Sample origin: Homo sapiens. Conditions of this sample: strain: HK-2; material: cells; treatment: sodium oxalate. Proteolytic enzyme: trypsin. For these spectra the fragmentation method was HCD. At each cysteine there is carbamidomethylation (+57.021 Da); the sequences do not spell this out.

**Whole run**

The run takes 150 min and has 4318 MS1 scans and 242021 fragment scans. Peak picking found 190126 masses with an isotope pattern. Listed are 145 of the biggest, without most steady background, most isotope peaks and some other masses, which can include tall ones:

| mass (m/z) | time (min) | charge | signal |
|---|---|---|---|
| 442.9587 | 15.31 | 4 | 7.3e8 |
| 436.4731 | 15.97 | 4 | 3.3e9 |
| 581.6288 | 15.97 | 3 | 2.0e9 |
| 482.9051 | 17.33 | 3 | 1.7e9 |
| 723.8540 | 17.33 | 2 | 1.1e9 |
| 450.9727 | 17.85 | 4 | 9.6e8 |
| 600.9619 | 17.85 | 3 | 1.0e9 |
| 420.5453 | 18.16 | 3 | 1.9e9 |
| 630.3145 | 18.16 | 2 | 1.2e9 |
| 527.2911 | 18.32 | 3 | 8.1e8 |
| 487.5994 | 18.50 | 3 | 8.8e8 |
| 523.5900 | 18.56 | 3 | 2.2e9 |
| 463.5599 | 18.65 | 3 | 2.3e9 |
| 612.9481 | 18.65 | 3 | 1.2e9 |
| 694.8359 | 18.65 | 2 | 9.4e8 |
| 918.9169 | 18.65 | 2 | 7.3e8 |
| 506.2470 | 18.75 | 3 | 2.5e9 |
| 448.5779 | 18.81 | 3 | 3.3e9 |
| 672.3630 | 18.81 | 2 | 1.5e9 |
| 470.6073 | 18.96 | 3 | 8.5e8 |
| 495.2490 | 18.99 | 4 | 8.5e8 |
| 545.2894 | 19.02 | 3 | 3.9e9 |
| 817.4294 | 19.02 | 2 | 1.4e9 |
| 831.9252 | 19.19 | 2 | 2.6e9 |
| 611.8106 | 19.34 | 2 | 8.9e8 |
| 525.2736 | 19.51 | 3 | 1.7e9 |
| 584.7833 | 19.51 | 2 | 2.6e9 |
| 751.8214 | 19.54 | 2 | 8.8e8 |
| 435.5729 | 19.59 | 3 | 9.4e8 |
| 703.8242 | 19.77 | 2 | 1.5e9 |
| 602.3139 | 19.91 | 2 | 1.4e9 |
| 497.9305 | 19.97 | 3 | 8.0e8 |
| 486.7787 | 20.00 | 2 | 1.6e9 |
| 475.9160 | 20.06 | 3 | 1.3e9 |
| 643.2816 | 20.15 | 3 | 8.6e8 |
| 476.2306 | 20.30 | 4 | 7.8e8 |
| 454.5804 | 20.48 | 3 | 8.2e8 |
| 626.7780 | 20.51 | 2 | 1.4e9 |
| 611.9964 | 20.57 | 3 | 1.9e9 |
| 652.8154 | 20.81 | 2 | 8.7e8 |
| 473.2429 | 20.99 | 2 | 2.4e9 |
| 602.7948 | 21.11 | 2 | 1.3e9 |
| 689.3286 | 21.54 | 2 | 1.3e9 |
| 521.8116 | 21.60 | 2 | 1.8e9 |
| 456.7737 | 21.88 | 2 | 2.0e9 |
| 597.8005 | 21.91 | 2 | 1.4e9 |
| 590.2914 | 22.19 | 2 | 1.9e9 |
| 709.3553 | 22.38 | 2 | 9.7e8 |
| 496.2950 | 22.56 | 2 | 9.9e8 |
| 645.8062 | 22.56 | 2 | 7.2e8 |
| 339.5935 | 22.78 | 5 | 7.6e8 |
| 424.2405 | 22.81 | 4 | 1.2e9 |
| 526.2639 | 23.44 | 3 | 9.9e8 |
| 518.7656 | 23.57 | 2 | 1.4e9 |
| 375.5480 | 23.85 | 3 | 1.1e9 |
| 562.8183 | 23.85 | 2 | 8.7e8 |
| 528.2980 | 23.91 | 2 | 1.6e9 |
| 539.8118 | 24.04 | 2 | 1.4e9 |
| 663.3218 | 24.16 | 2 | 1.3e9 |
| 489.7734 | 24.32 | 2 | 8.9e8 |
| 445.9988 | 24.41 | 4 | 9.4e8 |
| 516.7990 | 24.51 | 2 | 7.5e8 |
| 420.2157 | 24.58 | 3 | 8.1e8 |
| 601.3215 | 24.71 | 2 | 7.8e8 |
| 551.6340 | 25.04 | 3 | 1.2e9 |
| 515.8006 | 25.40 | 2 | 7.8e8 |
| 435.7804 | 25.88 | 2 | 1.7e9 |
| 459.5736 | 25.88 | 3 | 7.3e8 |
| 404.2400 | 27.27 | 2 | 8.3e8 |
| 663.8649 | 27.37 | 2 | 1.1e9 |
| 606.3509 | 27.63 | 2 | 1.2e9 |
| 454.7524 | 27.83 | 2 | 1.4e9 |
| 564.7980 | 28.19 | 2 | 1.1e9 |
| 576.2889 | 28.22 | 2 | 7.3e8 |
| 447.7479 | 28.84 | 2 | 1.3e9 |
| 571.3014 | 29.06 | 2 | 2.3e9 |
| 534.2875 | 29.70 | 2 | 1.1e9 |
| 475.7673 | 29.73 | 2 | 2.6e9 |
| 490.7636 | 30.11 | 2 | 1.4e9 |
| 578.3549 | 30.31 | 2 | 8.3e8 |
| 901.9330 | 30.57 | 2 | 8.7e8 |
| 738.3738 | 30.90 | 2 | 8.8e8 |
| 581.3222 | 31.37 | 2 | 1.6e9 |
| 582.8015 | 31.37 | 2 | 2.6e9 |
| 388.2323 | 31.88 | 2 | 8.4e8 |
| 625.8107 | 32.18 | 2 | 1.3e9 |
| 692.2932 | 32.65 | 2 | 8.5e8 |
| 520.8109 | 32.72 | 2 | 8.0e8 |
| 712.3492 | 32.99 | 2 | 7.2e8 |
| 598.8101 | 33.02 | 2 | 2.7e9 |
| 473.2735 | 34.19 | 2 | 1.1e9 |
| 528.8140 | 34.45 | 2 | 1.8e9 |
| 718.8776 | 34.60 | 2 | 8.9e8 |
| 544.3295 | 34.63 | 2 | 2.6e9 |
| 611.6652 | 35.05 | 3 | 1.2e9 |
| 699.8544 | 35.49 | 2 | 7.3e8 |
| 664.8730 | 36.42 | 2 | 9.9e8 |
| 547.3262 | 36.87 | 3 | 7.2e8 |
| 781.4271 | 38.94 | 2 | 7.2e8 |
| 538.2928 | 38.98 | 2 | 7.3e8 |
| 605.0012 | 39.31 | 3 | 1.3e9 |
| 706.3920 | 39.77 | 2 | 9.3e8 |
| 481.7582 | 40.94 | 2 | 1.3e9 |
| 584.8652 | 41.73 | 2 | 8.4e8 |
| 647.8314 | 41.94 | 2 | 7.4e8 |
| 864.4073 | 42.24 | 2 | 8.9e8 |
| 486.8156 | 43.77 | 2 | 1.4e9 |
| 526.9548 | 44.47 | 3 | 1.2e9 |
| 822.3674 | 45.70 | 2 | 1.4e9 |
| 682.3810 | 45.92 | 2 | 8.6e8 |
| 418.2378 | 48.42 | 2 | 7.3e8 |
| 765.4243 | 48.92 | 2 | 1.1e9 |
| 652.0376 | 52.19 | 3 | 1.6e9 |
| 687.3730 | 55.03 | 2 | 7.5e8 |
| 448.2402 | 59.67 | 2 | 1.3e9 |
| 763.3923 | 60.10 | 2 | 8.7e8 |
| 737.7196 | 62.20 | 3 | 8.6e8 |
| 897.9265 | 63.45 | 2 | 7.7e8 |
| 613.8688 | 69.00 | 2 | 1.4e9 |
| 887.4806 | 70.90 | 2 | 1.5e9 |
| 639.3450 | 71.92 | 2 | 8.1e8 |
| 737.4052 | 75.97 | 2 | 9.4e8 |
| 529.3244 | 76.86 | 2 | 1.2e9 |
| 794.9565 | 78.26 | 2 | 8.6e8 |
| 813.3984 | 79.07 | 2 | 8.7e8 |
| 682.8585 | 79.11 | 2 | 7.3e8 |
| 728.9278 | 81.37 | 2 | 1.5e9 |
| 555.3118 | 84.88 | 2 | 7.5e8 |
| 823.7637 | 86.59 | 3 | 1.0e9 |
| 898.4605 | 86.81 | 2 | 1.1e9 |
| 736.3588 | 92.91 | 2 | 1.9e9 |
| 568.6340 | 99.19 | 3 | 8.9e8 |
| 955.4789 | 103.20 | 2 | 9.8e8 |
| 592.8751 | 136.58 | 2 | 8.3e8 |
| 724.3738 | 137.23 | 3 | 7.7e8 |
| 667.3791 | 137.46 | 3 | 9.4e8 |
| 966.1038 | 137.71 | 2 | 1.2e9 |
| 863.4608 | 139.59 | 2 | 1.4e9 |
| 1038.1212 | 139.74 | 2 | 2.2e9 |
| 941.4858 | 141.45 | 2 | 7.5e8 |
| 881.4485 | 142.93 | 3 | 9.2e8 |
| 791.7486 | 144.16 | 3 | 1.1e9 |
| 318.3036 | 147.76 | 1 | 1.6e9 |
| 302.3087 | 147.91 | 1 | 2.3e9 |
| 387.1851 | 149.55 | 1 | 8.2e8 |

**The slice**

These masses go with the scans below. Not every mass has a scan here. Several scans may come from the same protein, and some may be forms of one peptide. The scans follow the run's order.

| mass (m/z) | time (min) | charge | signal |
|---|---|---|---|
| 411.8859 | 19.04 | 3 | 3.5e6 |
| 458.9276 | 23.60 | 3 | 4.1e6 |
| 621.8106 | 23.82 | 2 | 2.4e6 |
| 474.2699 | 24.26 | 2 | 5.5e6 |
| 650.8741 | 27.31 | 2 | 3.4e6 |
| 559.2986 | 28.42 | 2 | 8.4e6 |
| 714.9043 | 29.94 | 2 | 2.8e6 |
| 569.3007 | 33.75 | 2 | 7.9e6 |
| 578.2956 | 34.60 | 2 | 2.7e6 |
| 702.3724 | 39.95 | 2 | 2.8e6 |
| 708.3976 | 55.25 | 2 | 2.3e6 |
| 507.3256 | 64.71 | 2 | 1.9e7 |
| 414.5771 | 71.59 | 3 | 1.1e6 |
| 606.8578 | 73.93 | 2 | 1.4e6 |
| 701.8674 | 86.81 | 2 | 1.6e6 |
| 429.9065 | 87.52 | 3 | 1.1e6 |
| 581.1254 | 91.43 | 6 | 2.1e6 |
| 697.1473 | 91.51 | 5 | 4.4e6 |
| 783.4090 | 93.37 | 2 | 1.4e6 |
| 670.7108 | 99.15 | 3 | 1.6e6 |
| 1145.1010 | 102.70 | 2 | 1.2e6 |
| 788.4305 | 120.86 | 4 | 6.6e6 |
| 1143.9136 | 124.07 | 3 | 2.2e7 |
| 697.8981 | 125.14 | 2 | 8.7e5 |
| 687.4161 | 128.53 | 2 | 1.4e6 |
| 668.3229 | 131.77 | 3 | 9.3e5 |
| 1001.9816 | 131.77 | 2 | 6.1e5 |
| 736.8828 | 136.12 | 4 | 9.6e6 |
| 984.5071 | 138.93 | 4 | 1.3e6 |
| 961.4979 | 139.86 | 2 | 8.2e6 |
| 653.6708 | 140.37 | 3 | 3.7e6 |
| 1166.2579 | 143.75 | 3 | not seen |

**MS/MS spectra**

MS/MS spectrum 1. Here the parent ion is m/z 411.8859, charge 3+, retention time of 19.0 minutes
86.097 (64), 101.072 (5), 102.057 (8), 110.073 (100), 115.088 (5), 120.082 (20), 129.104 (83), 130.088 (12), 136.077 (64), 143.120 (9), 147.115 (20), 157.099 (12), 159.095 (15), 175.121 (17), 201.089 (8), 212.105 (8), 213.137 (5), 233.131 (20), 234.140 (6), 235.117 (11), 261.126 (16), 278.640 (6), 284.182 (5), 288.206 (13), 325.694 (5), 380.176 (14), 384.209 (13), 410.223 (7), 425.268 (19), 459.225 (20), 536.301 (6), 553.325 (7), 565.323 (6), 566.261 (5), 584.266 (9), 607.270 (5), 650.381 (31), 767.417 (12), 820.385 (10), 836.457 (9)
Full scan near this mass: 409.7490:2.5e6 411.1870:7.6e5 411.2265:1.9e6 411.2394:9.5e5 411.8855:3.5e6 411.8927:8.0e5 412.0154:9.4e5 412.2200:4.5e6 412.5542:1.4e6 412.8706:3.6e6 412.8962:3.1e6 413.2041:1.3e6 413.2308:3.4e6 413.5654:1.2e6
Peaks accounted for: {"y1+ +R": 175.121, "y2+ +L": 288.206, "y3+ +H": 425.268, "y3++": 213.137, "y4+ +Q": 553.325, "y5+ +P": 650.381, "y5++": 325.694, "y6+ +W": 836.457, "b2+ +HP": 235.117, "b4+ +YW": 584.266, "y4-NH3+": 536.301, "y6-NH3++": 410.223, "b3-H2O+": 380.176, "b4-H2O+": 566.261, "PY-CO internal": 233.131, "PY internal": 261.126, "imm. L/I": 86.097, "imm. Q": 101.072, "imm. H": 110.073, "imm. Y": 136.077, "imm. W": 159.095}
Sequence: HPYWPQHLR
How sure: very strong, 99%
Source protein: 3-beta-hydroxysteroid-Delta(8),Delta(7)-isomerase (EBP, Q15125)

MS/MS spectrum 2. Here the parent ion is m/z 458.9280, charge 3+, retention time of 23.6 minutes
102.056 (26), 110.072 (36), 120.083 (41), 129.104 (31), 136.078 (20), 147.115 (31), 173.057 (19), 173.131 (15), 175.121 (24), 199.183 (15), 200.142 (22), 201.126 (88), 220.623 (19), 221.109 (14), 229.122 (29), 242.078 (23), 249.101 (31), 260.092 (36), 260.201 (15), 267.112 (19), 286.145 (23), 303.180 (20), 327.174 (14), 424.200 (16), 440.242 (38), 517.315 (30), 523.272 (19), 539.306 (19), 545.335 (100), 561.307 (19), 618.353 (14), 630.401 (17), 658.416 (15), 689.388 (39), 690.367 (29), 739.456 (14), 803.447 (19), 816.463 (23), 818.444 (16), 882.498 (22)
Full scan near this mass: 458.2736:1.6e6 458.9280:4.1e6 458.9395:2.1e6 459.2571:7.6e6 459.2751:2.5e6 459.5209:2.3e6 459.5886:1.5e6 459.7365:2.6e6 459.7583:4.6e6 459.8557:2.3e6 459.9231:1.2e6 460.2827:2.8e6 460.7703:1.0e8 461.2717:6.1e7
Peaks accounted for: {"y1+ +R": 175.121, "y2+ +Q": 303.180, "y3+ +H": 440.242, "y3++": 220.623, "y4+ +V": 539.306, "y7+ +TEL": 882.498, "b2+ +EH": 267.112, "b2-H2O+": 249.101, "b7-H2O+": 818.444, "a1+": 102.056, "imm. H": 110.072}
Sequence: EHLITELVHQR
How sure: very strong, 99%
Source protein: Cytoplasmic dynein 1 heavy chain 1 (DYNC1H1, Q14204)

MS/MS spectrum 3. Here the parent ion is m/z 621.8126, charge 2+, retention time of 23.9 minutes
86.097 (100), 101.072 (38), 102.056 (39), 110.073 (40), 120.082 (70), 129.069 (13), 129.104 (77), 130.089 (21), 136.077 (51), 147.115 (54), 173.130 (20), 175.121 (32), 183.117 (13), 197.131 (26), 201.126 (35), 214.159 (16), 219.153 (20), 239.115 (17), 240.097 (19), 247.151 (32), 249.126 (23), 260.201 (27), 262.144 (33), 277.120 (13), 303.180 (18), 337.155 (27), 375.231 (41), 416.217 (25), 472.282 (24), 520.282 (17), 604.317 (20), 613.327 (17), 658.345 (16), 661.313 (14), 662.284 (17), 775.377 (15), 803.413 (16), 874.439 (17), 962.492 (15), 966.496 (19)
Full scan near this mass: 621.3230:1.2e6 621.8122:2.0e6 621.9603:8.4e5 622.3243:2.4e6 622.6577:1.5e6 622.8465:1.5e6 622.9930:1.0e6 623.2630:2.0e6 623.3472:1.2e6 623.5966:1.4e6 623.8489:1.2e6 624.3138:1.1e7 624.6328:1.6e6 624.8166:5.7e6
Peaks accounted for: {"y1+ +K": 147.115, "y2+ +L": 260.201, "y3+ +D": 375.231, "y4+ +P": 472.282, "y8+": 966.496, "b2+ +FE": 277.120, "y1-H2O+": 129.104, "y1-NH3+": 130.089, "a2+": 249.126, "imm. L/I": 86.097, "imm. E": 102.056, "imm. H": 110.073, "imm. F": 120.082}
Sequence: FEDELHPDLK
How sure: very strong, 99%
Source protein: Peptidyl-prolyl cis-trans isomerase-like 1 (PPIL1, Q9Y3C6)

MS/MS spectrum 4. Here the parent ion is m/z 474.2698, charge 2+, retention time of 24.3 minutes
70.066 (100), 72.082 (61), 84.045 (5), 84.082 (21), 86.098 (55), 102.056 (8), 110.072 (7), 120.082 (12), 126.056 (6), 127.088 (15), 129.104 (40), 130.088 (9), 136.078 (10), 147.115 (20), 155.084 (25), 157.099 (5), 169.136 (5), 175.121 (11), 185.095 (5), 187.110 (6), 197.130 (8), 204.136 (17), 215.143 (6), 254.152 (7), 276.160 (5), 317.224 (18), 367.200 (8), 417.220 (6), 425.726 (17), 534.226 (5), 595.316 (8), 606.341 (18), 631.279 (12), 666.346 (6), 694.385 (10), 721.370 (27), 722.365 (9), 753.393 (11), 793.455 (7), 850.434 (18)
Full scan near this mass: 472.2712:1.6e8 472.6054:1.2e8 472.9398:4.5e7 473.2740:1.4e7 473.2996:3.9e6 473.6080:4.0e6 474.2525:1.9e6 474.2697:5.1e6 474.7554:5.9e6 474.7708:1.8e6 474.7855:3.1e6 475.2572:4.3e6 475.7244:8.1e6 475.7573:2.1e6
Peaks accounted for: {"y1+ +K": 147.115, "y2+ +G": 204.136, "y3+ +Y": 367.200, "y5+ +ID": 595.316, "y6+ +V": 694.385, "y7+ +V": 793.455, "b2+ +GP": 155.084, "b3+ +V": 254.152, "y1-H2O+": 129.104, "y1-NH3+": 130.088, "y2-NH3+": 187.110, "a2+": 127.088, "PV-CO internal": 169.136, "PV internal": 197.130, "imm. P": 70.066, "imm. V": 72.082, "imm. K-NH3": 84.082, "imm. L/I": 86.098, "imm. Y": 136.078}
Sequence: GPVVIDYGK
How sure: very strong, 99%
Source protein: Cytoplasmic dynein 1 heavy chain 1 (DYNC1H1, Q14204)

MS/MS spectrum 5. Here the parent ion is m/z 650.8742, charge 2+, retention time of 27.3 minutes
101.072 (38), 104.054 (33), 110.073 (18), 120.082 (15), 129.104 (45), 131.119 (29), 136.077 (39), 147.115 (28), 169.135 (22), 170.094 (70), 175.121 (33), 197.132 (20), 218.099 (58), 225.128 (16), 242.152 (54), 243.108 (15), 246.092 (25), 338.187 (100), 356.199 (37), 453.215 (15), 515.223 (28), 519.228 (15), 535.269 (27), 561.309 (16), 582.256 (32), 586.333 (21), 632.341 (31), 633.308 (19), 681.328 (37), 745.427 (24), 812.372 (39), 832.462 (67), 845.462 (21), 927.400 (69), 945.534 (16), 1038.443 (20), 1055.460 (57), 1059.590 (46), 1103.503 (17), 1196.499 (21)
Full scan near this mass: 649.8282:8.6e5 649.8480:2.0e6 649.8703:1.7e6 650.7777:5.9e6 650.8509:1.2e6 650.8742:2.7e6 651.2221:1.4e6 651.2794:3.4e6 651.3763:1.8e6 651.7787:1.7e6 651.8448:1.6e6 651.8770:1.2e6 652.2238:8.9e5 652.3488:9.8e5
Peaks accounted for: {"y1+ +K": 147.115, "y7+": 561.309, "y8+ +A": 632.341, "y9+ +L": 745.427, "y10+ +S": 832.462, "y11+ +I": 945.534, "y12+ +N": 1059.590, "b2+ +LQ": 242.152, "b3+ +N": 356.199, "y1-H2O+": 129.104, "b2-NH3+": 225.128, "b3-H2O+": 338.187, "imm. Q": 101.072}
Sequence: LQNISLAAASGGAK
How sure: very strong, 99%
Source protein: Cytoplasmic dynein 1 heavy chain 1 (DYNC1H1, Q14204)

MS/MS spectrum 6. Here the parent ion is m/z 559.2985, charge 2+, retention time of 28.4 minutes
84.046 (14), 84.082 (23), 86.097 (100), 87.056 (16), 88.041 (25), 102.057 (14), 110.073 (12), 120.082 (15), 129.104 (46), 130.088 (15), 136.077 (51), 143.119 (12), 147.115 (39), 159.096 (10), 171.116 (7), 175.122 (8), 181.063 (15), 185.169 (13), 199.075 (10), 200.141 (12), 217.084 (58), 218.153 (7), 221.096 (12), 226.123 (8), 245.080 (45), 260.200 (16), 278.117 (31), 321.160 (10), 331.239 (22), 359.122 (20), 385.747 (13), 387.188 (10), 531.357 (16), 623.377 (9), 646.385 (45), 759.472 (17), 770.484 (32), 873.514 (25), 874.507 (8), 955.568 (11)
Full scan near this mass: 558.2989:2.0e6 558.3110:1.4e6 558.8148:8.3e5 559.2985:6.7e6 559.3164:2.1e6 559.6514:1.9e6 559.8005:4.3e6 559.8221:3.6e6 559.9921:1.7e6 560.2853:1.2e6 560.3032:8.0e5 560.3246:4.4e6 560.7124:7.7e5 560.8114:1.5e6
Peaks accounted for: {"y1+ +K": 147.115, "y2+ +L": 260.200, "y3+ +A": 331.239, "y5+ +TV": 531.357, "y6+ +D": 646.385, "y7+ +I": 759.472, "y8+ +N": 873.514, "b2+ +DE": 245.080, "b3+ +N": 359.122, "y1-H2O+": 129.104, "y1-NH3+": 130.088, "a1+": 88.041, "a2+": 217.084, "VA-CO internal": 143.119, "VA internal": 171.116, "imm. E-H2O": 84.046, "imm. K-NH3": 84.082, "imm. L/I": 86.097, "imm. N": 87.056, "imm. E": 102.057}
Sequence: DENIDTVALK
How sure: very strong, 99%
Source protein: Cytoplasmic dynein 1 heavy chain 1 (DYNC1H1, Q14204)

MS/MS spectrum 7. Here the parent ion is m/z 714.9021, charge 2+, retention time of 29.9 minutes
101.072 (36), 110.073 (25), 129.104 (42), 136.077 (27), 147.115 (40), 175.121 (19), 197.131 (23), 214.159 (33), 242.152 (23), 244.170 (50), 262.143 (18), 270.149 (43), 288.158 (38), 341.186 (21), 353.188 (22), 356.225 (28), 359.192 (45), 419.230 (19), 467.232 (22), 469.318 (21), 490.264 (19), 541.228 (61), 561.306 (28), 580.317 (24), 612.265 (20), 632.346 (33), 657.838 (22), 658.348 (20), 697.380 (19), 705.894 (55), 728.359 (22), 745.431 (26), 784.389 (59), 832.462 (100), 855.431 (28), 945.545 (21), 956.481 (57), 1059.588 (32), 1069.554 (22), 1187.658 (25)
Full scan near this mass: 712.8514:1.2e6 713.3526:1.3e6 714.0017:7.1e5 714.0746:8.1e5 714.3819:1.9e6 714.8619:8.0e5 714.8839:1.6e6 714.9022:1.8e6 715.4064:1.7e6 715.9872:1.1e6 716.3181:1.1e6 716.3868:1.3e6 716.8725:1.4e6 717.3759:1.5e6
Relative to scan 5, this peptide measures about 128.06 Da heavier. The peaks in common include scan 5's y1+, y7+, y8+, y9+, y10+, y11+ and y12+.
Peaks accounted for: {"y1+ +K": 147.115, "y5+": 419.230, "y6+ +A": 490.264, "y7+ +A": 561.306, "y8+ +A": 632.346, "y9+ +L": 745.431, "y10+ +S": 832.462, "y11+ +I": 945.545, "y12+ +N": 1059.588, "y13+ +Q": 1187.658, "b2+ +QL": 242.152, "y1-H2O+": 129.104, "b3-NH3+": 353.188, "b4-NH3+": 467.232, "b5-NH3+": 580.317, "a1+": 101.072, "a2+": 214.159, "p-H2O++": 705.894}
Sequence: QLQNISLAAASGGAK
How sure: very strong, 99%
Source protein: Cytoplasmic dynein 1 heavy chain 1 (DYNC1H1, Q14204)
Probably mixed in: SSIALTAPDAAADPK/2 at m/z 714.38, with y2+ 244.170, b3+ 288.158, y8+ 784.389, y9+ 855.431, y10+ 956.481

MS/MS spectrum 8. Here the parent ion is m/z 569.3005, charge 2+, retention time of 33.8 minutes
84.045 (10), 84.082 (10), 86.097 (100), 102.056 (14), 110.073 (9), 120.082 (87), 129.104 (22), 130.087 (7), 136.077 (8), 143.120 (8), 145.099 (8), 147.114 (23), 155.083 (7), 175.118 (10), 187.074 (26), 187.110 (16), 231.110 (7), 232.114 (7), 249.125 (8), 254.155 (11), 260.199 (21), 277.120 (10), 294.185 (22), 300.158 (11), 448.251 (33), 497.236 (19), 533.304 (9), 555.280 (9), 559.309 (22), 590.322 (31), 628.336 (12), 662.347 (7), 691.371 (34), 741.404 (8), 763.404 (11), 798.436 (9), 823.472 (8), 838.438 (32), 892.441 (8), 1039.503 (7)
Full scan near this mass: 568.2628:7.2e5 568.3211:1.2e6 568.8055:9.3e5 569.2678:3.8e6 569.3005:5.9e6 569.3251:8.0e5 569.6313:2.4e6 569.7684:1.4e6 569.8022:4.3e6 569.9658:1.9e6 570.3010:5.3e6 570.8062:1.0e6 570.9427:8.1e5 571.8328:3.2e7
Peaks accounted for: {"y1+ +K": 147.114, "y2+ +I": 260.199, "y5+ +SAD": 533.304, "y6+ +G": 590.322, "y7+ +T": 691.371, "y8+ +F": 838.438, "b2+ +EG": 187.074, "b3+ +I": 300.158, "y1-H2O+": 129.104, "y1-NH3+": 130.087, "a1+": 102.056, "FT internal": 249.125, "imm. E-H2O": 84.045, "imm. K-NH3": 84.082, "imm. L/I": 86.097, "imm. F": 120.082}
Sequence: EGIFTGSADIK
How sure: very strong, 99%
Source protein: Cytoplasmic dynein 1 heavy chain 1 (DYNC1H1, Q14204)

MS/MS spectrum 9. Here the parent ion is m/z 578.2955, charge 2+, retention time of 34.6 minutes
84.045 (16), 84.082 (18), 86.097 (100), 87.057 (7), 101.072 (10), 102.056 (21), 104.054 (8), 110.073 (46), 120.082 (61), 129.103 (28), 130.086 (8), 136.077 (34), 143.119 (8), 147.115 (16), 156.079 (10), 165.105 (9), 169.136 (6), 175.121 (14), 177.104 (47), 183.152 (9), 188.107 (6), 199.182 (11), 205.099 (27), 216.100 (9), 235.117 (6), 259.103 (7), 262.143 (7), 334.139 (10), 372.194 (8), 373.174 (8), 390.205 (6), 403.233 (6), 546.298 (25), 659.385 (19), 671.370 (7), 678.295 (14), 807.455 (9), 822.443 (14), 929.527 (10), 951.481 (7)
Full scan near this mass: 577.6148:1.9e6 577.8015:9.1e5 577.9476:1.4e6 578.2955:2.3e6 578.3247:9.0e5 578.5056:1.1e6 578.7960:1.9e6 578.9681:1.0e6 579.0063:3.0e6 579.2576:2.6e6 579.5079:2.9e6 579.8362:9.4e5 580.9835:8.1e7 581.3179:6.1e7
Peaks accounted for: {"y1+ +K": 147.115, "y2+ +D": 262.143, "y3+ +Q": 390.205, "y5+ +GV": 546.298, "y6+ +L": 659.385, "y7+ +Y": 822.443, "y8+ +E": 951.481, "b2+ +GF": 205.099, "b3+ +E": 334.139, "y1-H2O+": 129.103, "y1-NH3+": 130.086, "y3-H2O+": 372.194, "y3-NH3+": 373.174, "a2+": 177.104, "imm. E-H2O": 84.045, "imm. K-NH3": 84.082, "imm. L/I": 86.097, "imm. Q": 101.072, "imm. E": 102.056, "imm. F": 120.082, "imm. Y": 136.077}
Sequence: GFEYLGVQDK
How sure: very strong, 99%
Source protein: Cytoplasmic dynein 1 heavy chain 1 (DYNC1H1, Q14204)

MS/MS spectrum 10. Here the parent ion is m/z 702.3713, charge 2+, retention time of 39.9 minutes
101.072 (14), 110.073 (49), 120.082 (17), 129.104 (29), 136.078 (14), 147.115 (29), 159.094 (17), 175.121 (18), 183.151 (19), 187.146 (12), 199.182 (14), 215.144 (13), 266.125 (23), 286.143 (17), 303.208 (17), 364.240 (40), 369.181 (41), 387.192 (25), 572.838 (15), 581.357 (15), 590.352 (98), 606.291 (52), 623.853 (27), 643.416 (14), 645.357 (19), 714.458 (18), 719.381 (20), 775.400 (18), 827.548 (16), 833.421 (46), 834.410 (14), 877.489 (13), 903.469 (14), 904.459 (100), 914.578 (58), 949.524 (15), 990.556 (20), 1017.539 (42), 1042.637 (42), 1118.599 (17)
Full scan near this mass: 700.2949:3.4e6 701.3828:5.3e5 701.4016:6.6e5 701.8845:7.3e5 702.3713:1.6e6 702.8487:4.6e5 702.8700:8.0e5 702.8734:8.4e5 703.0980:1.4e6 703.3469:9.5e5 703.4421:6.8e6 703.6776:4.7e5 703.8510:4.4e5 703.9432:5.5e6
Peaks accounted for: {"y1+ +R": 175.121, "y6+": 606.291, "y7+ +L": 719.381, "y8+ +N": 833.421, "y9+ +A": 904.459, "y10+ +I": 1017.539, "y11+ +T": 1118.599, "b3+ +GDL": 286.143, "b4+ +T": 387.192, "b4-H2O+": 369.181}
Sequence: GDLTIANLGTSEGR
How sure: very strong, 99%
Source protein: Hepatocyte growth factor receptor (MET, P08581)

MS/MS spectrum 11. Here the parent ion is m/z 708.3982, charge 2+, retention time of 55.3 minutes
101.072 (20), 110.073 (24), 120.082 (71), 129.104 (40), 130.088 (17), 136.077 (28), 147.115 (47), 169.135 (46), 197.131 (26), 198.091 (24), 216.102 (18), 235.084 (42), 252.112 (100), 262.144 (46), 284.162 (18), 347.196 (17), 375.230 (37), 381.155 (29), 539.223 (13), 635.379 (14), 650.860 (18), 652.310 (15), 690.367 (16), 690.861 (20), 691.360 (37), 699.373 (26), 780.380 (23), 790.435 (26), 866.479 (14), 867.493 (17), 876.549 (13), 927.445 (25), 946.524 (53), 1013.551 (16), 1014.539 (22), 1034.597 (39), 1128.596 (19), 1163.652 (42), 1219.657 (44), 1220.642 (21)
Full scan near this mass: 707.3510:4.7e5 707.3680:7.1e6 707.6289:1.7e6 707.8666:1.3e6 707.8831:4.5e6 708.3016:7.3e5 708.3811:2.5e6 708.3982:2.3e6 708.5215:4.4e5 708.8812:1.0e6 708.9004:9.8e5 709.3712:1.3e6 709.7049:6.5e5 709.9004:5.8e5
Peaks accounted for: {"y7+": 691.360, "y8+ +V": 790.435, "y10+ +GV": 946.524, "y13+ +SSV": 1219.657, "b2+ +PV": 197.131, "b3+ +S": 284.162, "y14-H2O++": 650.860, "a2+": 169.135}
Sequence: PVSSVGVVGLGTMGR
How sure: strong, 85%
Source protein: Peroxisomal bifunctional enzyme (EHHADH, Q08426)

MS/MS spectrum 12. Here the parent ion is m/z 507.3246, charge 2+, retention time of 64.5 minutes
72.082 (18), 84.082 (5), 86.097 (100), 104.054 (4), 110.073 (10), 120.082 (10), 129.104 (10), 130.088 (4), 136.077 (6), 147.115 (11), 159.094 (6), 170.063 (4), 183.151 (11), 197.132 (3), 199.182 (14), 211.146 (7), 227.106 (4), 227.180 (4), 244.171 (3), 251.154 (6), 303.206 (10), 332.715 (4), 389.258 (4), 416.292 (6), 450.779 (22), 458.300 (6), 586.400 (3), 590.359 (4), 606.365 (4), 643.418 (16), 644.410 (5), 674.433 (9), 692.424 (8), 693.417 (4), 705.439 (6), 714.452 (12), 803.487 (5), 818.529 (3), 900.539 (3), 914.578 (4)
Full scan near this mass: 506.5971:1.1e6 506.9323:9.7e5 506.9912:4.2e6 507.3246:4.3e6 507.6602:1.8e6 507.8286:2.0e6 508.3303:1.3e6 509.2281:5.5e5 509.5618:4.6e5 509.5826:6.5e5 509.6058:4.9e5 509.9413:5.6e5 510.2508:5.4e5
Peaks accounted for: {"y1+ +K": 147.115, "y6+": 674.433, "y7+ +E": 803.487, "y8+ +P": 900.539, "y8++": 450.779, "b2+ +LP": 211.146, "y1-H2O+": 129.104, "y1-NH3+": 130.088, "a2+": 183.151, "imm. K-NH3": 84.082, "imm. L/I": 86.097}
Sequence: LPEIITLSK
How sure: strong, 95%
Source protein: Cytoplasmic dynein 1 heavy chain 1 (DYNC1H1, Q14204)

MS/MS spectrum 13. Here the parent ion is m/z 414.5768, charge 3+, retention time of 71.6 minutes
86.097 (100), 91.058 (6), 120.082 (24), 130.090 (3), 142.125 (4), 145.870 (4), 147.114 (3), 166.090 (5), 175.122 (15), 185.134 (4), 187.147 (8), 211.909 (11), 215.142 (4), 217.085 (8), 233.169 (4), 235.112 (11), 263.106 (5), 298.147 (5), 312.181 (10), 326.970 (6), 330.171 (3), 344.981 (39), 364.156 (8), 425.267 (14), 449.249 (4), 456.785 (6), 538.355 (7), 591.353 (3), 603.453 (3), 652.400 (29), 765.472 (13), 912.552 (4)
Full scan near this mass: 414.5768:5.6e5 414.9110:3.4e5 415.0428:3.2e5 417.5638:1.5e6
Peaks accounted for: {"y1+ +R": 175.122, "y2+ +H": 312.181, "y3+ +L": 425.267, "y4+ +I": 538.355, "y5+ +N": 652.400, "y6+ +I": 765.472, "y7+ +F": 912.552, "y7++": 456.785, "b2+ +IT": 215.142, "b3+ +D": 330.171, "a2+": 187.147, "TD internal": 217.085, "DF-CO internal": 235.112, "DF internal": 263.106, "TDF internal": 364.156, "imm. L/I": 86.097, "imm. F": 120.082}
Sequence: ITDFINILHR
How sure: very strong, 99%
Source protein: 5'-AMP-activated protein kinase subunit gamma-1 (PRKAG1, P54619) (or a close relative)

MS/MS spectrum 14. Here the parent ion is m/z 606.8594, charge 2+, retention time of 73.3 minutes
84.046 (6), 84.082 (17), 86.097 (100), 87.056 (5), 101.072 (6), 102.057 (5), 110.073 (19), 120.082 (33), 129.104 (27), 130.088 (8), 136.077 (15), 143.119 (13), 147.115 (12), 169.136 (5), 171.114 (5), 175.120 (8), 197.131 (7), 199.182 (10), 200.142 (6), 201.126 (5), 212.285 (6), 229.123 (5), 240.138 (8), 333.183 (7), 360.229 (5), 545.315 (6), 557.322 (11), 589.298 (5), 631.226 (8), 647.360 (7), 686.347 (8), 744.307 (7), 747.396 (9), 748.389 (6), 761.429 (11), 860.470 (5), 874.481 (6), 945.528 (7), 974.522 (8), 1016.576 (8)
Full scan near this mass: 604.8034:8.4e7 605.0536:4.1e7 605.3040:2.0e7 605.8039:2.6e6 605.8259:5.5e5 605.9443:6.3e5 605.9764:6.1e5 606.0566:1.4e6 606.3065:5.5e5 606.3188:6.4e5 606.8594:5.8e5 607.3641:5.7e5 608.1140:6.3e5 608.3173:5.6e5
Peaks accounted for: {"y1+ +R": 175.120, "y7+": 761.429, "y9+ +AL": 945.528, "y10+ +A": 1016.576, "y11++ +P": 557.322, "b2+ +VP": 197.131, "a2+": 169.136, "PAA internal": 240.138, "imm. L/I": 86.097}
Sequence: VPAALDLITSGR
How sure: moderate, 70%
Source protein: Peroxisomal bifunctional enzyme (EHHADH, Q08426), if the peptide is right

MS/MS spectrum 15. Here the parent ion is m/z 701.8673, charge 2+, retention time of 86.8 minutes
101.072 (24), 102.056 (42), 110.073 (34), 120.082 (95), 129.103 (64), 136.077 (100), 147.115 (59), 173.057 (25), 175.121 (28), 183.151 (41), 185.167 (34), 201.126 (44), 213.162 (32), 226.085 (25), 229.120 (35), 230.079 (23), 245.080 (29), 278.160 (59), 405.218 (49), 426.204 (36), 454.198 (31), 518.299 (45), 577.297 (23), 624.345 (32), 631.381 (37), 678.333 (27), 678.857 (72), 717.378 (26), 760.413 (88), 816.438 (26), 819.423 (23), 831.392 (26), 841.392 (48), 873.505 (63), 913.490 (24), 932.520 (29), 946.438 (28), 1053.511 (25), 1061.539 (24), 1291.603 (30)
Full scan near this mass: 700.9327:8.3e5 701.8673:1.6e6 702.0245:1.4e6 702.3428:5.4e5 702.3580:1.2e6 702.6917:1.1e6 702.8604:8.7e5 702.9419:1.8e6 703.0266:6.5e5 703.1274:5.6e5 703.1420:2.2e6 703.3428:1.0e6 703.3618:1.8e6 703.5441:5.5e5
Peaks accounted for: {"y1+ +K": 147.115, "y4+ +GNS": 405.218, "y5+ +I": 518.299, "y6+ +I": 631.381, "y7+ +E": 760.413, "y8+ +L": 873.505, "b2+ +GD": 173.057, "y1-H2O+": 129.103, "imm. E": 102.056}
Sequence: GDEDLLEIIGNSK
How sure: very strong, 99%
Source protein: Cytoplasmic dynein 1 heavy chain 1 (DYNC1H1, Q14204)

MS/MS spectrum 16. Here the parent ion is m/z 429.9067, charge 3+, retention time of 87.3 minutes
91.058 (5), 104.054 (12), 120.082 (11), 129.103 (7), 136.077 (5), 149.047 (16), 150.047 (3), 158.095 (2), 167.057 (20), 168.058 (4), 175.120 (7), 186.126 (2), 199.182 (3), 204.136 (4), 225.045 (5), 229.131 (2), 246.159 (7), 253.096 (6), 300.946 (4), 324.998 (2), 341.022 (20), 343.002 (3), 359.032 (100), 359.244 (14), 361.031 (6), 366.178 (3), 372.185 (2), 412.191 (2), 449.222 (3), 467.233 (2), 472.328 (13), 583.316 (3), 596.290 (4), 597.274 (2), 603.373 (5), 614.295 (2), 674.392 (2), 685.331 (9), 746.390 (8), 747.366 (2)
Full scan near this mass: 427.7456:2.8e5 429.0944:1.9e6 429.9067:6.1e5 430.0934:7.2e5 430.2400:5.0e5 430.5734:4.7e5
Peaks accounted for: {"y1+ +R": 175.120, "y2+ +A": 246.159, "y3+ +L": 359.244, "y4+ +L": 472.328, "y5+ +M": 603.373, "y6+ +A": 674.392, "b2+ +DH": 253.096, "b3+ +I": 366.178, "b4+ +T": 467.233, "b5+ +F": 614.295, "b6+ +A": 685.331, "y1-NH3+": 158.095, "y2-NH3+": 229.131, "b4-H2O+": 449.222, "b5-H2O+": 596.290, "imm. M": 104.054, "imm. F": 120.082}
Sequence: DHITFAMLLAR
How sure: very strong, 99%
Source protein: Cytoplasmic dynein 1 heavy chain 1 (DYNC1H1, Q14204)

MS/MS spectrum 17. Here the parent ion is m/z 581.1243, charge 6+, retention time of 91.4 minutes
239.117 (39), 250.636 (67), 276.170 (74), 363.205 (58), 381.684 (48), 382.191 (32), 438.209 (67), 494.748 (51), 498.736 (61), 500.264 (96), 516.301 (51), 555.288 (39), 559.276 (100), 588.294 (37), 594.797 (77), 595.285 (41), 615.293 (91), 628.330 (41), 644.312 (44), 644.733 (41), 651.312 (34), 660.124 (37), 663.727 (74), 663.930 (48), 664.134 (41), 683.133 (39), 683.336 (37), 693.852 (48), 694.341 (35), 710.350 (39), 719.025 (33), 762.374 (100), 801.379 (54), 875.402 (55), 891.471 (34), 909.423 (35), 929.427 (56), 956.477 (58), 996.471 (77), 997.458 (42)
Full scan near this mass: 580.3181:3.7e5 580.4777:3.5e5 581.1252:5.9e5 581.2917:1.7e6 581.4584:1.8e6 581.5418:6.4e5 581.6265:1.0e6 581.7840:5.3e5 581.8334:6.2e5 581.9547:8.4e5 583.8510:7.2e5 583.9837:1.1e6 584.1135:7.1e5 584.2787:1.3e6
Peaks accounted for: {"y2+ +TR": 276.170, "y3+ +S": 363.205, "y4+ +H": 500.264, "y4++": 250.636, "y5+ +D": 615.293, "y6++ +F": 381.684, "y7+ +F": 909.423, "y8+ +S": 996.471, "y8++": 498.736, "y13++": 801.379, "b24+++": 956.477}
Sequence: APPHELTEEEKQQILHSEEFLSFFDHSTR
How sure: strong, 90%
Source protein: Cytoplasmic dynein 1 intermediate chain 2 (DYNC1I2, Q13409)

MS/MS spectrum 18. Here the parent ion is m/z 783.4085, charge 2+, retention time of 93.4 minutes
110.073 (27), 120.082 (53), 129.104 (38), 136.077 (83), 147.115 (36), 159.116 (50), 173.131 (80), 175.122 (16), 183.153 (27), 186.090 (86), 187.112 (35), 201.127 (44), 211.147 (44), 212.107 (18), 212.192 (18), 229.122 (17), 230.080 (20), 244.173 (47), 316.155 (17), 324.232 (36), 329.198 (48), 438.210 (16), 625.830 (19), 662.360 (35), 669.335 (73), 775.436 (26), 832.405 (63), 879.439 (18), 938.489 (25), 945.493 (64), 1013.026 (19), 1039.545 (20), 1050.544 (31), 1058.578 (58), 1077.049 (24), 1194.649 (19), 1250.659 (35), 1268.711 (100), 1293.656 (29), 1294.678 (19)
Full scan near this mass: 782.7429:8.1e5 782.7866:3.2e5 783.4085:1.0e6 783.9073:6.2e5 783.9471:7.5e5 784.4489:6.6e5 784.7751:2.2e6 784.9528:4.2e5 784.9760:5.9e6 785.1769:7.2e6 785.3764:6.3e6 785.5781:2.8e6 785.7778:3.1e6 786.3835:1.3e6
Peaks accounted for: {"y1+ +K": 147.115, "y5+": 662.360, "y6+ +I": 775.436, "y8+ +TY": 1039.545, "y10+ +PN": 1250.659, "y10++": 625.830, "b2+ +SI": 201.127, "b3+ +D": 316.155, "y1-H2O+": 129.104, "a2+": 173.131, "imm. Y": 136.077}
Sequence: SIDPNTYITWIDK
How sure: very strong, 99%
Source protein: Cytoplasmic dynein 1 heavy chain 1 (DYNC1H1, Q14204)

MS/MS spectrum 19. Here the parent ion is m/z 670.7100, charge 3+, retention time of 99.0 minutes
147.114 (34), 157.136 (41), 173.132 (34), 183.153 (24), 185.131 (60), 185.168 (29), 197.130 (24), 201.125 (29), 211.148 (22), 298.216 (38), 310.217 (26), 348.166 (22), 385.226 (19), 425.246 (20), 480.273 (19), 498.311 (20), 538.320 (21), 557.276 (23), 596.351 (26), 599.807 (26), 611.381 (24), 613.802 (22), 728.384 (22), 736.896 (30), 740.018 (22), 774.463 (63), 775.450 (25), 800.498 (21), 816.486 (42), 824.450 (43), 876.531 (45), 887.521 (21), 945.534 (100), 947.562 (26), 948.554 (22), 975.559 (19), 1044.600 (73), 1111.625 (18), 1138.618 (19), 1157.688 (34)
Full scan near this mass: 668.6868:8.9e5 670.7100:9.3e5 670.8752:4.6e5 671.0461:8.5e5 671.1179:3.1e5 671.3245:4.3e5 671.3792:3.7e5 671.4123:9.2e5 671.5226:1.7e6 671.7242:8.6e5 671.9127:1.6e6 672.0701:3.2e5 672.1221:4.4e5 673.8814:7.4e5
Peaks accounted for: {"y1+ +K": 147.114, "y3+ +TH": 385.226, "y4+ +L": 498.311, "y5+ +I": 611.381, "y6+ +Y": 774.463, "y7+ +L": 887.521, "y13++": 736.896, "b2+ +LP": 211.148, "b3+ +V": 310.217, "b5+ +ID": 538.320, "y13-NH3++": 728.384, "a2+": 183.153, "PVID internal": 425.246}
Sequence: LPVIDPESGNTLYILTHK
How sure: strong, 90%
Source protein: 5'-AMP-activated protein kinase subunit gamma-1 (PRKAG1, P54619)
Probably mixed in: ALLVEVQLLESK/2 at m/z 671.41, with b2+ 185.131, b3+ 298.216, y7+ 816.486, y8+ 945.534, y9+ 1044.600, y10+ 1157.688

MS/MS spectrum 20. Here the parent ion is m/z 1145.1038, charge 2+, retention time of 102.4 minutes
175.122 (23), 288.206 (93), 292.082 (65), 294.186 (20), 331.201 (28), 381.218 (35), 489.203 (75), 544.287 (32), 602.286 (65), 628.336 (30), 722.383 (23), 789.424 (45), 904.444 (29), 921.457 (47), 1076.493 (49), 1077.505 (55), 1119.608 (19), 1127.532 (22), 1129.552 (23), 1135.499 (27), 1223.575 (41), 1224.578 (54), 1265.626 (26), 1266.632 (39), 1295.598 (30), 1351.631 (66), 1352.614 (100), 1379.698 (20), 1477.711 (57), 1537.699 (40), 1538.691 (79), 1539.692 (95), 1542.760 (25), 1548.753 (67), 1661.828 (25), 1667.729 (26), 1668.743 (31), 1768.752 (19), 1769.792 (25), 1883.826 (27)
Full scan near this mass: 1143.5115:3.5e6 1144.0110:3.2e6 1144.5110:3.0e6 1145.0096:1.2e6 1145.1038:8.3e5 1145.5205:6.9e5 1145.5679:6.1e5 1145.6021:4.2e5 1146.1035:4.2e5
Peaks accounted for: {"y3+ +PSK": 331.201, "y6+ +LYD": 722.383, "y10+": 1119.608, "y14+": 1477.711, "y15+ +A": 1548.753, "y16+ +I": 1661.828, "b7+": 628.336}
Sequence: GDVSGVLIAGGEN(+0.98)GNIILYDPSK
How sure: moderate, 75%
Source protein: Protein transport protein Sec31A (SEC31A, O94979), if the peptide is right

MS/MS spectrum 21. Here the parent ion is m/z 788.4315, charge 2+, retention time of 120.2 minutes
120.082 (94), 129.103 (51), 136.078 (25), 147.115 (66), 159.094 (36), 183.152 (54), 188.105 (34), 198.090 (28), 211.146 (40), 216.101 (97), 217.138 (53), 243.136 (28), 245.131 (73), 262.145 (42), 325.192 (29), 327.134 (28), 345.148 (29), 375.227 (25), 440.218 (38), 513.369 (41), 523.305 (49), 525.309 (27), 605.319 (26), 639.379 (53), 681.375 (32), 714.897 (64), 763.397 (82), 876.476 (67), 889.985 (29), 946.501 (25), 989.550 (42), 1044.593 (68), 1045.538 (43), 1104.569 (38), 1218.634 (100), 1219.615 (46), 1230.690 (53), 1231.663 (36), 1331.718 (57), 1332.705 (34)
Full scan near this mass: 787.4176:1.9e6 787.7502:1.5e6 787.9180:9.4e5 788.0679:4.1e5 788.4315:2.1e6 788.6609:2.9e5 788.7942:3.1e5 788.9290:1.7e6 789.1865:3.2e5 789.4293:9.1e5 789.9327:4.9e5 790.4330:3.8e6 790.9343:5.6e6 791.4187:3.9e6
Peaks accounted for: {"y1+ +K": 147.115, "y2+ +D": 262.145, "y3+ +L": 375.227, "y5+ +TE": 605.319, "y7+ +SA": 763.397, "y8+ +L": 876.476, "y9+ +L": 989.550, "y10+ +D": 1104.569, "y11+ +N": 1218.634, "y12+ +L": 1331.718, "y13++ +P": 714.897, "b2+ +FP": 245.131, "y1-H2O+": 129.103, "a2+": 217.138, "PL-CO internal": 183.152, "PL internal": 211.146, "EL internal": 243.136, "PLN internal": 325.192, "PLND internal": 440.218, "imm. F": 120.082}
Sequence: FPLNDLLSATELDK
How sure: very strong, 99%
Source protein: Cytoplasmic dynein 1 heavy chain 1 (DYNC1H1, Q14204)

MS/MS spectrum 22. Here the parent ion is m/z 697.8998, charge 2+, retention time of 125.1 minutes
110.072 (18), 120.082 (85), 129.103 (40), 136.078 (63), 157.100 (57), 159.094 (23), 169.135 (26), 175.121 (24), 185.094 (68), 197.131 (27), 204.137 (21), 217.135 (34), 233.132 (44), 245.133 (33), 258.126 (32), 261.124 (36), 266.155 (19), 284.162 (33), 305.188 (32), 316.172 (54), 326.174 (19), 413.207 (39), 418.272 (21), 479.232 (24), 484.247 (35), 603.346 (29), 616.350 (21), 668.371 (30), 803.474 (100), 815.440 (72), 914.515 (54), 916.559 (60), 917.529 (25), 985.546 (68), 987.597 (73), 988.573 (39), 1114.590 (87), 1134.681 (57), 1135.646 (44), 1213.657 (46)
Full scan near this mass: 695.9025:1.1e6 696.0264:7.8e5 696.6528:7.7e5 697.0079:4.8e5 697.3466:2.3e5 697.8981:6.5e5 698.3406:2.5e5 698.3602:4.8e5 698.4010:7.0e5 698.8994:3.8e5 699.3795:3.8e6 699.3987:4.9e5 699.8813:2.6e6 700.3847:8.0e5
Peaks accounted for: {"y1+ +R": 175.121, "y5+": 603.346, "y7+ +SL": 803.474, "y8+ +I": 916.559, "y9+ +A": 987.597, "y10+ +F": 1134.681, "y11++ +P": 616.350, "b2+ +YP": 261.124, "b4+ +FA": 479.232, "a2+": 233.132, "imm. F": 120.082, "imm. Y": 136.078}
Sequence: YPFAISLIESVR
How sure: very strong, 99%
Source protein: Cytoplasmic dynein 1 heavy chain 1 (DYNC1H1, Q14204)

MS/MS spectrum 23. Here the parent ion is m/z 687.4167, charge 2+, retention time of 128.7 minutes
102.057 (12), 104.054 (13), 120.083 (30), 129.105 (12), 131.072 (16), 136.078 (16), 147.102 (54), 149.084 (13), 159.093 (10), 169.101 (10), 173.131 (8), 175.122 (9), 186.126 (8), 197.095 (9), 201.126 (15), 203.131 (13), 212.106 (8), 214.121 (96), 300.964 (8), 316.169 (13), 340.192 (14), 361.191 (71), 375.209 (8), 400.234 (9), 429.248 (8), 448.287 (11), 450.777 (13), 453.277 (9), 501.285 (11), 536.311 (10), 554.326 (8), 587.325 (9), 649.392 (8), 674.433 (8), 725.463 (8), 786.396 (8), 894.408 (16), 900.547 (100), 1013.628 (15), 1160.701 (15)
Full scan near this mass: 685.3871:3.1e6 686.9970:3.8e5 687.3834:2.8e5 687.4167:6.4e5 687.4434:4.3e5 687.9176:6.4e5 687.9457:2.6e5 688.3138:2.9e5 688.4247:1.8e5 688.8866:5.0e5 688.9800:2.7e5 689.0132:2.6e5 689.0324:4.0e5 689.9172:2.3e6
Peaks accounted for: {"y4+": 448.287, "y8+": 900.547, "y8++": 450.777, "y9+ +L": 1013.628, "y10+ +F": 1160.701, "b2+ +VN": 214.121, "b3+ +F": 361.191, "y1-H2O+": 129.105, "b2-NH3+": 197.095, "a2+": 186.126, "LS-CO internal": 173.131, "LS internal": 201.126, "LPE internal": 340.192, "NFL internal": 375.209, "LPEI internal": 453.277, "PEIIT internal": 554.326, "imm. E": 102.057, "imm. F": 120.083}
Sequence: VNFLPEIITLSK
How sure: strong, 90%
Source protein: Cytoplasmic dynein 1 heavy chain 1 (DYNC1H1, Q14204)

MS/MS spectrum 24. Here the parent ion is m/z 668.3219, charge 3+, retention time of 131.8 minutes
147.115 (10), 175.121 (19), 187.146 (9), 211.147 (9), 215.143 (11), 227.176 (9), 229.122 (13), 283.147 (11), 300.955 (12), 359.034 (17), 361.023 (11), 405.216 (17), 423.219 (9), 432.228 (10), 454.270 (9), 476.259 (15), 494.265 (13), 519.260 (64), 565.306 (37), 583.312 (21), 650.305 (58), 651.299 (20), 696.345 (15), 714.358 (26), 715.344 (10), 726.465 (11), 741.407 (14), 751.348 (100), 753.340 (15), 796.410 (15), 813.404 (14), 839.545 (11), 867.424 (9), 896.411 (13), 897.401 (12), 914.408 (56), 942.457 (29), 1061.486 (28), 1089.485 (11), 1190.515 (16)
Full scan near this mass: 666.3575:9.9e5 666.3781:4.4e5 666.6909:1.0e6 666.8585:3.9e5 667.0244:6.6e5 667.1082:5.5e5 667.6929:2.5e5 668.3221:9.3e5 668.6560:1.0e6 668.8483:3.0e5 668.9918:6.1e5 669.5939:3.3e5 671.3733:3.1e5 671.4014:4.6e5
Peaks accounted for: {"y1+ +R": 175.121, "y3+ +QE": 432.228, "y4+ +S": 519.260, "y5+ +M": 650.305, "y6+ +T": 751.348, "y7+ +Y": 914.408, "y8+ +F": 1061.486, "y9+ +E": 1190.515, "b6+": 583.312, "b7+ +M": 714.358, "b8+ +V": 813.404, "b9+ +E": 942.457, "y7-H2O+": 896.411, "y7-NH3+": 897.401, "b4-H2O+": 423.219, "b5-H2O+": 494.265, "b6-H2O+": 565.306, "b7-H2O+": 696.345, "LT-CO internal": 187.146, "PL internal": 211.147, "LT internal": 215.143, "VE internal": 229.122, "PLTAA internal": 454.270}
Sequence: EPLTAAMVEFYTMSQER
How sure: very strong, 99%
Source protein: Cytoplasmic dynein 1 heavy chain 1 (DYNC1H1, Q14204)

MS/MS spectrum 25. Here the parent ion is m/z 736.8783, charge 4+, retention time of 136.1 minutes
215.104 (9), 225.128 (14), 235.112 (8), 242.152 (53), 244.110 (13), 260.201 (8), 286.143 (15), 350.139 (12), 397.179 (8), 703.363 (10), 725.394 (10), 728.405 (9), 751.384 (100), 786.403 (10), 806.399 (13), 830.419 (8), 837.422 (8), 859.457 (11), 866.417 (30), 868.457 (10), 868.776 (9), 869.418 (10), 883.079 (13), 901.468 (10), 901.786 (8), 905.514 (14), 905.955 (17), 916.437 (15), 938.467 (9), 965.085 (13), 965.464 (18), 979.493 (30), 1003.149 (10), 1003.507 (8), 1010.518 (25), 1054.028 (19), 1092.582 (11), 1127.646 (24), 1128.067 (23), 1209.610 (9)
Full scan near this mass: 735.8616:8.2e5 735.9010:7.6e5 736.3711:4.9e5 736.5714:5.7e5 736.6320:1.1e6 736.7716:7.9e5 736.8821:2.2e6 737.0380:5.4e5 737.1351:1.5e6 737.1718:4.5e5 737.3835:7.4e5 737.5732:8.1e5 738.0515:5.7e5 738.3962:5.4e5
Peaks accounted for: {"y7+": 751.384, "y8+ +D": 866.417, "y9+ +L": 979.493, "y10+ +L": 1092.582, "y16++": 905.955, "y19+++ +SPI": 703.363, "y20++ +F": 1128.067, "y21++ +Y": 1209.610, "y22+++ +A": 830.419, "y23+++ +D": 868.776, "y24+++ +V": 901.786, "b2+ +IQ": 242.152, "b7+": 837.422, "b2-NH3+": 225.128, "b9-H2O+": 1003.507, "VD internal": 215.104, "AY internal": 235.112, "VDA internal": 286.143, "DAY internal": 350.139}
Sequence: IQVDAYFSPIHSQ(+0.98)LDHLLDPSSFTGR
How sure: moderate, 80%
Source protein: Adenylosuccinate lyase (ADSL, P30566), if the peptide is right

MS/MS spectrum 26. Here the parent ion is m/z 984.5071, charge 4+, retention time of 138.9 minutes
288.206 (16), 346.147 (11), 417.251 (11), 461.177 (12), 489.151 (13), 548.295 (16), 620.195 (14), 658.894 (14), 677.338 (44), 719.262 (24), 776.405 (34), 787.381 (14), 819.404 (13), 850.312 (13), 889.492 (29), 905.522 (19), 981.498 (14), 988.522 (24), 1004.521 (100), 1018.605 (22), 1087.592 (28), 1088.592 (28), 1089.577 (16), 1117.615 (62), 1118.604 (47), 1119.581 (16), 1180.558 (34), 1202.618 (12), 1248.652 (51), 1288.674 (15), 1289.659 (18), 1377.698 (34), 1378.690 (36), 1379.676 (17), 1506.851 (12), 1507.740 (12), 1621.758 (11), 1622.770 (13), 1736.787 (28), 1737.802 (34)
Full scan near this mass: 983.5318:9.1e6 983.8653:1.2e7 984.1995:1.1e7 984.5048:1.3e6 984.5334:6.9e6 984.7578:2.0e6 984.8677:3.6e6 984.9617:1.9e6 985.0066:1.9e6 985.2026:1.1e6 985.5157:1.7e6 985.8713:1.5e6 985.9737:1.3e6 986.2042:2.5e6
Peaks accounted for: {"y9+": 988.522, "y15++": 819.404, "y19++": 981.498, "y23++": 1180.558, "y23+++": 787.381, "b9+": 905.522, "b10+ +L": 1018.605}
Sequence: LPQPEAVVALLQGMQPDGEGPVAPGGWHN(+0.98)GPHAPWAPR
How sure: weak, 55%
Source protein: Protein scribble homolog (SCRIB, Q14160), if the peptide is right

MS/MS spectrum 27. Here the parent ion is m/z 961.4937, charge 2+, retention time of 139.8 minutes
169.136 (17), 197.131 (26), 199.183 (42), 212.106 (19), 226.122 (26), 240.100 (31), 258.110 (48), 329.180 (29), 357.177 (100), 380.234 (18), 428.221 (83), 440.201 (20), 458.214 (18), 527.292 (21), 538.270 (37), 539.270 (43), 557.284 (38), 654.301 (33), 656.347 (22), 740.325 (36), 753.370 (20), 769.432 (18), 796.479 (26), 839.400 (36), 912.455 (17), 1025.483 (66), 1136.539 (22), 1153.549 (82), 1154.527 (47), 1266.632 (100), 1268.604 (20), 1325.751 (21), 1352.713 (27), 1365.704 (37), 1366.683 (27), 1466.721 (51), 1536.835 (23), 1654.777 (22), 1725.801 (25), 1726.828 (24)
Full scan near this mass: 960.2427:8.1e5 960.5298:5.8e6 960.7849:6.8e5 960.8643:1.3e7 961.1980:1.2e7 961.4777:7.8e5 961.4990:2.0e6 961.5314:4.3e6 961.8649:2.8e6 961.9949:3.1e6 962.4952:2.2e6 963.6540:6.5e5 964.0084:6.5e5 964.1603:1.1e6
Peaks accounted for: {"y4+": 538.270, "y6+ +SD": 740.325, "y7+ +V": 839.400, "y8+ +W": 1025.483, "y9+ +Q": 1153.549, "y10+ +I": 1266.632, "y11+ +V": 1365.704, "y12+ +T": 1466.721, "y14+ +GM": 1654.777, "y15+ +A": 1725.801, "b2+ +VP": 197.131, "b6+": 557.284, "b7+ +V": 656.347, "b8+ +I": 769.432, "b6-H2O+": 539.270, "b13-H2O+": 1366.683, "a2+": 169.136, "PAG internal": 226.122, "PAGMT internal": 458.214}
Sequence: VPAGMTVIQWVSDFSER
How sure: very strong, 99%
Source protein: Cytoplasmic dynein 1 heavy chain 1 (DYNC1H1, Q14204)

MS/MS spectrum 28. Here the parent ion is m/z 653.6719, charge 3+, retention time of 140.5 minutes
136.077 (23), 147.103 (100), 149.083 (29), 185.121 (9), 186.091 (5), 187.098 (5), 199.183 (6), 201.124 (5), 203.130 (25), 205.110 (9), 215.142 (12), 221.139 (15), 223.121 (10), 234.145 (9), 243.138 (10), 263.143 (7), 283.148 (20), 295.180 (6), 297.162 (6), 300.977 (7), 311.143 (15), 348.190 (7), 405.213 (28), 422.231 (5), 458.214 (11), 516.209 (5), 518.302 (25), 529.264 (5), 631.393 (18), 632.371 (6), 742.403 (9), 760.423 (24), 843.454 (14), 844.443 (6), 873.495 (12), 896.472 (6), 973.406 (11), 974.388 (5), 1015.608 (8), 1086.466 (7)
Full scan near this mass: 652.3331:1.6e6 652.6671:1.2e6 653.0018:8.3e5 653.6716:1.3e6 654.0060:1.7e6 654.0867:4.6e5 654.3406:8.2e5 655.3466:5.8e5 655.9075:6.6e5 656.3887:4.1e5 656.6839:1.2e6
Against scan 15, the neutral mass is about 556.27 Da heavier. Shared peaks include scan 15's y4+, y5+, y6+, y7+ and y8+.
Peaks accounted for: {"y2+ +SK": 234.145, "y3+ +N": 348.190, "y4+ +G": 405.213, "y5+ +I": 518.302, "y6+ +I": 631.393, "y7+ +E": 760.423, "y8+ +L": 873.495, "b2+ +FY": 311.143, "b3+ +F": 458.214, "b8+": 973.406, "b9+ +L": 1086.466, "y7-H2O+": 742.403, "a2+": 283.148, "imm. Y": 136.077}
Sequence: FYFVGDEDLLEIIGNSK
How sure: very strong, 99%
Source protein: Cytoplasmic dynein 1 heavy chain 1 (DYNC1H1, Q14204)

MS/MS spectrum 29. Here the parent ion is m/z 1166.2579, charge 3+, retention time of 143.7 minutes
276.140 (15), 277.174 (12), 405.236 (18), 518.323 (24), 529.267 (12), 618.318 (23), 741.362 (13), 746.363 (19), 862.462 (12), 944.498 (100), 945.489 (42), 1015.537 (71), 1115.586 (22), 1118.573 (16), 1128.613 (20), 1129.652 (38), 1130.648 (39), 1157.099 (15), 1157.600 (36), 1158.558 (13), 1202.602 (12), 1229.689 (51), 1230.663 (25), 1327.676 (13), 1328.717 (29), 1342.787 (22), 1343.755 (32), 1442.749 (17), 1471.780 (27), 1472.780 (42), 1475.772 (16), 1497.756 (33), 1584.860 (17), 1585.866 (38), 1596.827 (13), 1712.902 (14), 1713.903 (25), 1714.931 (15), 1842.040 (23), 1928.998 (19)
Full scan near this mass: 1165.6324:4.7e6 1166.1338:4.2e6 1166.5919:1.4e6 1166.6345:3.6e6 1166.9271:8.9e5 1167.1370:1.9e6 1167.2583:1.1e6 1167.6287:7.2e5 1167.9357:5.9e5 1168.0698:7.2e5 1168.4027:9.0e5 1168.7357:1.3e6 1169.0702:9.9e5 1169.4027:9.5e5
Peaks accounted for: {"y5+": 618.318, "y8+ +PTQ": 944.498, "y9+ +A": 1015.537, "y10+ +L": 1128.613, "y12+ +VT": 1328.717, "y13+ +F": 1475.772, "b9+": 862.462, "b12+ +ANA": 1118.573, "b6-H2O+": 529.267, "b13-H2O+": 1157.600, "b13-NH3+": 1158.558, "PTQWLD internal": 741.362}
Sequence: FTGAGILAMANAGPDTNGSQFFVTLAPTQWLDGK
How sure: weak, 60%
Source protein: Peptidyl-prolyl cis-trans isomerase-like 1 (PPIL1, Q9Y3C6), if the peptide is right

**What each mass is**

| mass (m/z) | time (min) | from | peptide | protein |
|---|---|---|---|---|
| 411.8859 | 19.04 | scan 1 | HPYWPQHLR | EBP |
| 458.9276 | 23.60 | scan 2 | EHLITELVHQR | DYNC1H1 |
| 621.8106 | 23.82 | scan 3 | FEDELHPDLK | PPIL1 |
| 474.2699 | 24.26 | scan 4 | GPVVIDYGK | DYNC1H1 |
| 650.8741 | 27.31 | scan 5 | LQNISLAAASGGAK | DYNC1H1 |
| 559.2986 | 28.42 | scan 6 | DENIDTVALK | DYNC1H1 |
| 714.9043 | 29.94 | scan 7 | QLQNISLAAASGGAK | DYNC1H1 |
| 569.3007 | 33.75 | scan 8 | EGIFTGSADIK | DYNC1H1 |
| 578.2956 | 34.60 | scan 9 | GFEYLGVQDK | DYNC1H1 |
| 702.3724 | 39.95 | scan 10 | GDLTIANLGTSEGR | MET |
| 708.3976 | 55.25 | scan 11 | PVSSVGVVGLGTMGR | EHHADH |
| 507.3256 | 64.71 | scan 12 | LPEIITLSK | DYNC1H1 |
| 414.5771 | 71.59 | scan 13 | ITDFINILHR | PRKAG1 (or a close relative) |
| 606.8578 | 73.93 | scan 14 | VPAALDLITSGR (uncertain) | EHHADH, if the peptide is right |
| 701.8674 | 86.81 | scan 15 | GDEDLLEIIGNSK | DYNC1H1 |
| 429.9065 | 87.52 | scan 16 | DHITFAMLLAR | DYNC1H1 |
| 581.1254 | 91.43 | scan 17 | APPHELTEEEKQQILHSEEFLSFFDHSTR | DYNC1I2 |
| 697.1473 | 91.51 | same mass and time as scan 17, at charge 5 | APPHELTEEEKQQILHSEEFLSFFDHSTR | DYNC1I2 |
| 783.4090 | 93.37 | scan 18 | SIDPNTYITWIDK | DYNC1H1 |
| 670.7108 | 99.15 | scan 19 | LPVIDPESGNTLYILTHK | PRKAG1 |
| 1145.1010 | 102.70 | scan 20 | GDVSGVLIAGGEN(+0.98)GNIILYDPSK (uncertain) | SEC31A, if the peptide is right |
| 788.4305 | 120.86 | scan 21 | FPLNDLLSATELDK | DYNC1H1 |
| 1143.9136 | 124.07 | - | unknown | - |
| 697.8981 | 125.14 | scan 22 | YPFAISLIESVR | DYNC1H1 |
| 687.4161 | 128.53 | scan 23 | VNFLPEIITLSK | DYNC1H1 |
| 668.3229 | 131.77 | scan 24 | EPLTAAMVEFYTMSQER | DYNC1H1 |
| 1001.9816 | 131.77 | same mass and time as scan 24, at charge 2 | EPLTAAMVEFYTMSQER | DYNC1H1 |
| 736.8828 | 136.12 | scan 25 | IQVDAYFSPIHSQ(+0.98)LDHLLDPSSFTGR (uncertain) | ADSL, if the peptide is right |
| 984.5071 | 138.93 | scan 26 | LPQPEAVVALLQGMQPDGEGPVAPGGWHN(+0.98)GPHAPWAPR (uncertain) | SCRIB, if the peptide is right |
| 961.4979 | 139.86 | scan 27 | VPAGMTVIQWVSDFSER | DYNC1H1 |
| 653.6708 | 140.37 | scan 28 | FYFVGDEDLLEIIGNSK | DYNC1H1 |
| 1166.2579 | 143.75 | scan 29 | FTGAGILAMANAGPDTNGSQFFVTLAPTQWLDGK (uncertain) | PPIL1, if the peptide is right |

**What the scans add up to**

- Scans 2, 4, 5, 6, 7, 8, 9, 12, 15, 16, 18, 21, 22, 23, 24, 27 and 28: 17 peptides of Cytoplasmic dynein 1 heavy chain 1 (DYNC1H1, Q14204). These scans cover residues 339-352, 737-748, 775-786, 1103-1111, 1548-1558, 1629-1645, 1732-1744, 1809-1819, 1869-1878, 2767-2783, 2847-2856, 3879-3889, 4469-4485 and 4488-4502 of its 4646 residues.
- Scans 13 and 19: 2 peptides of 5'-AMP-activated protein kinase subunit gamma-1 (PRKAG1, P54619). These scans cover residues 88-97 and 153-170 of its 331 residues. 1 of the peptides could also come from a close relative.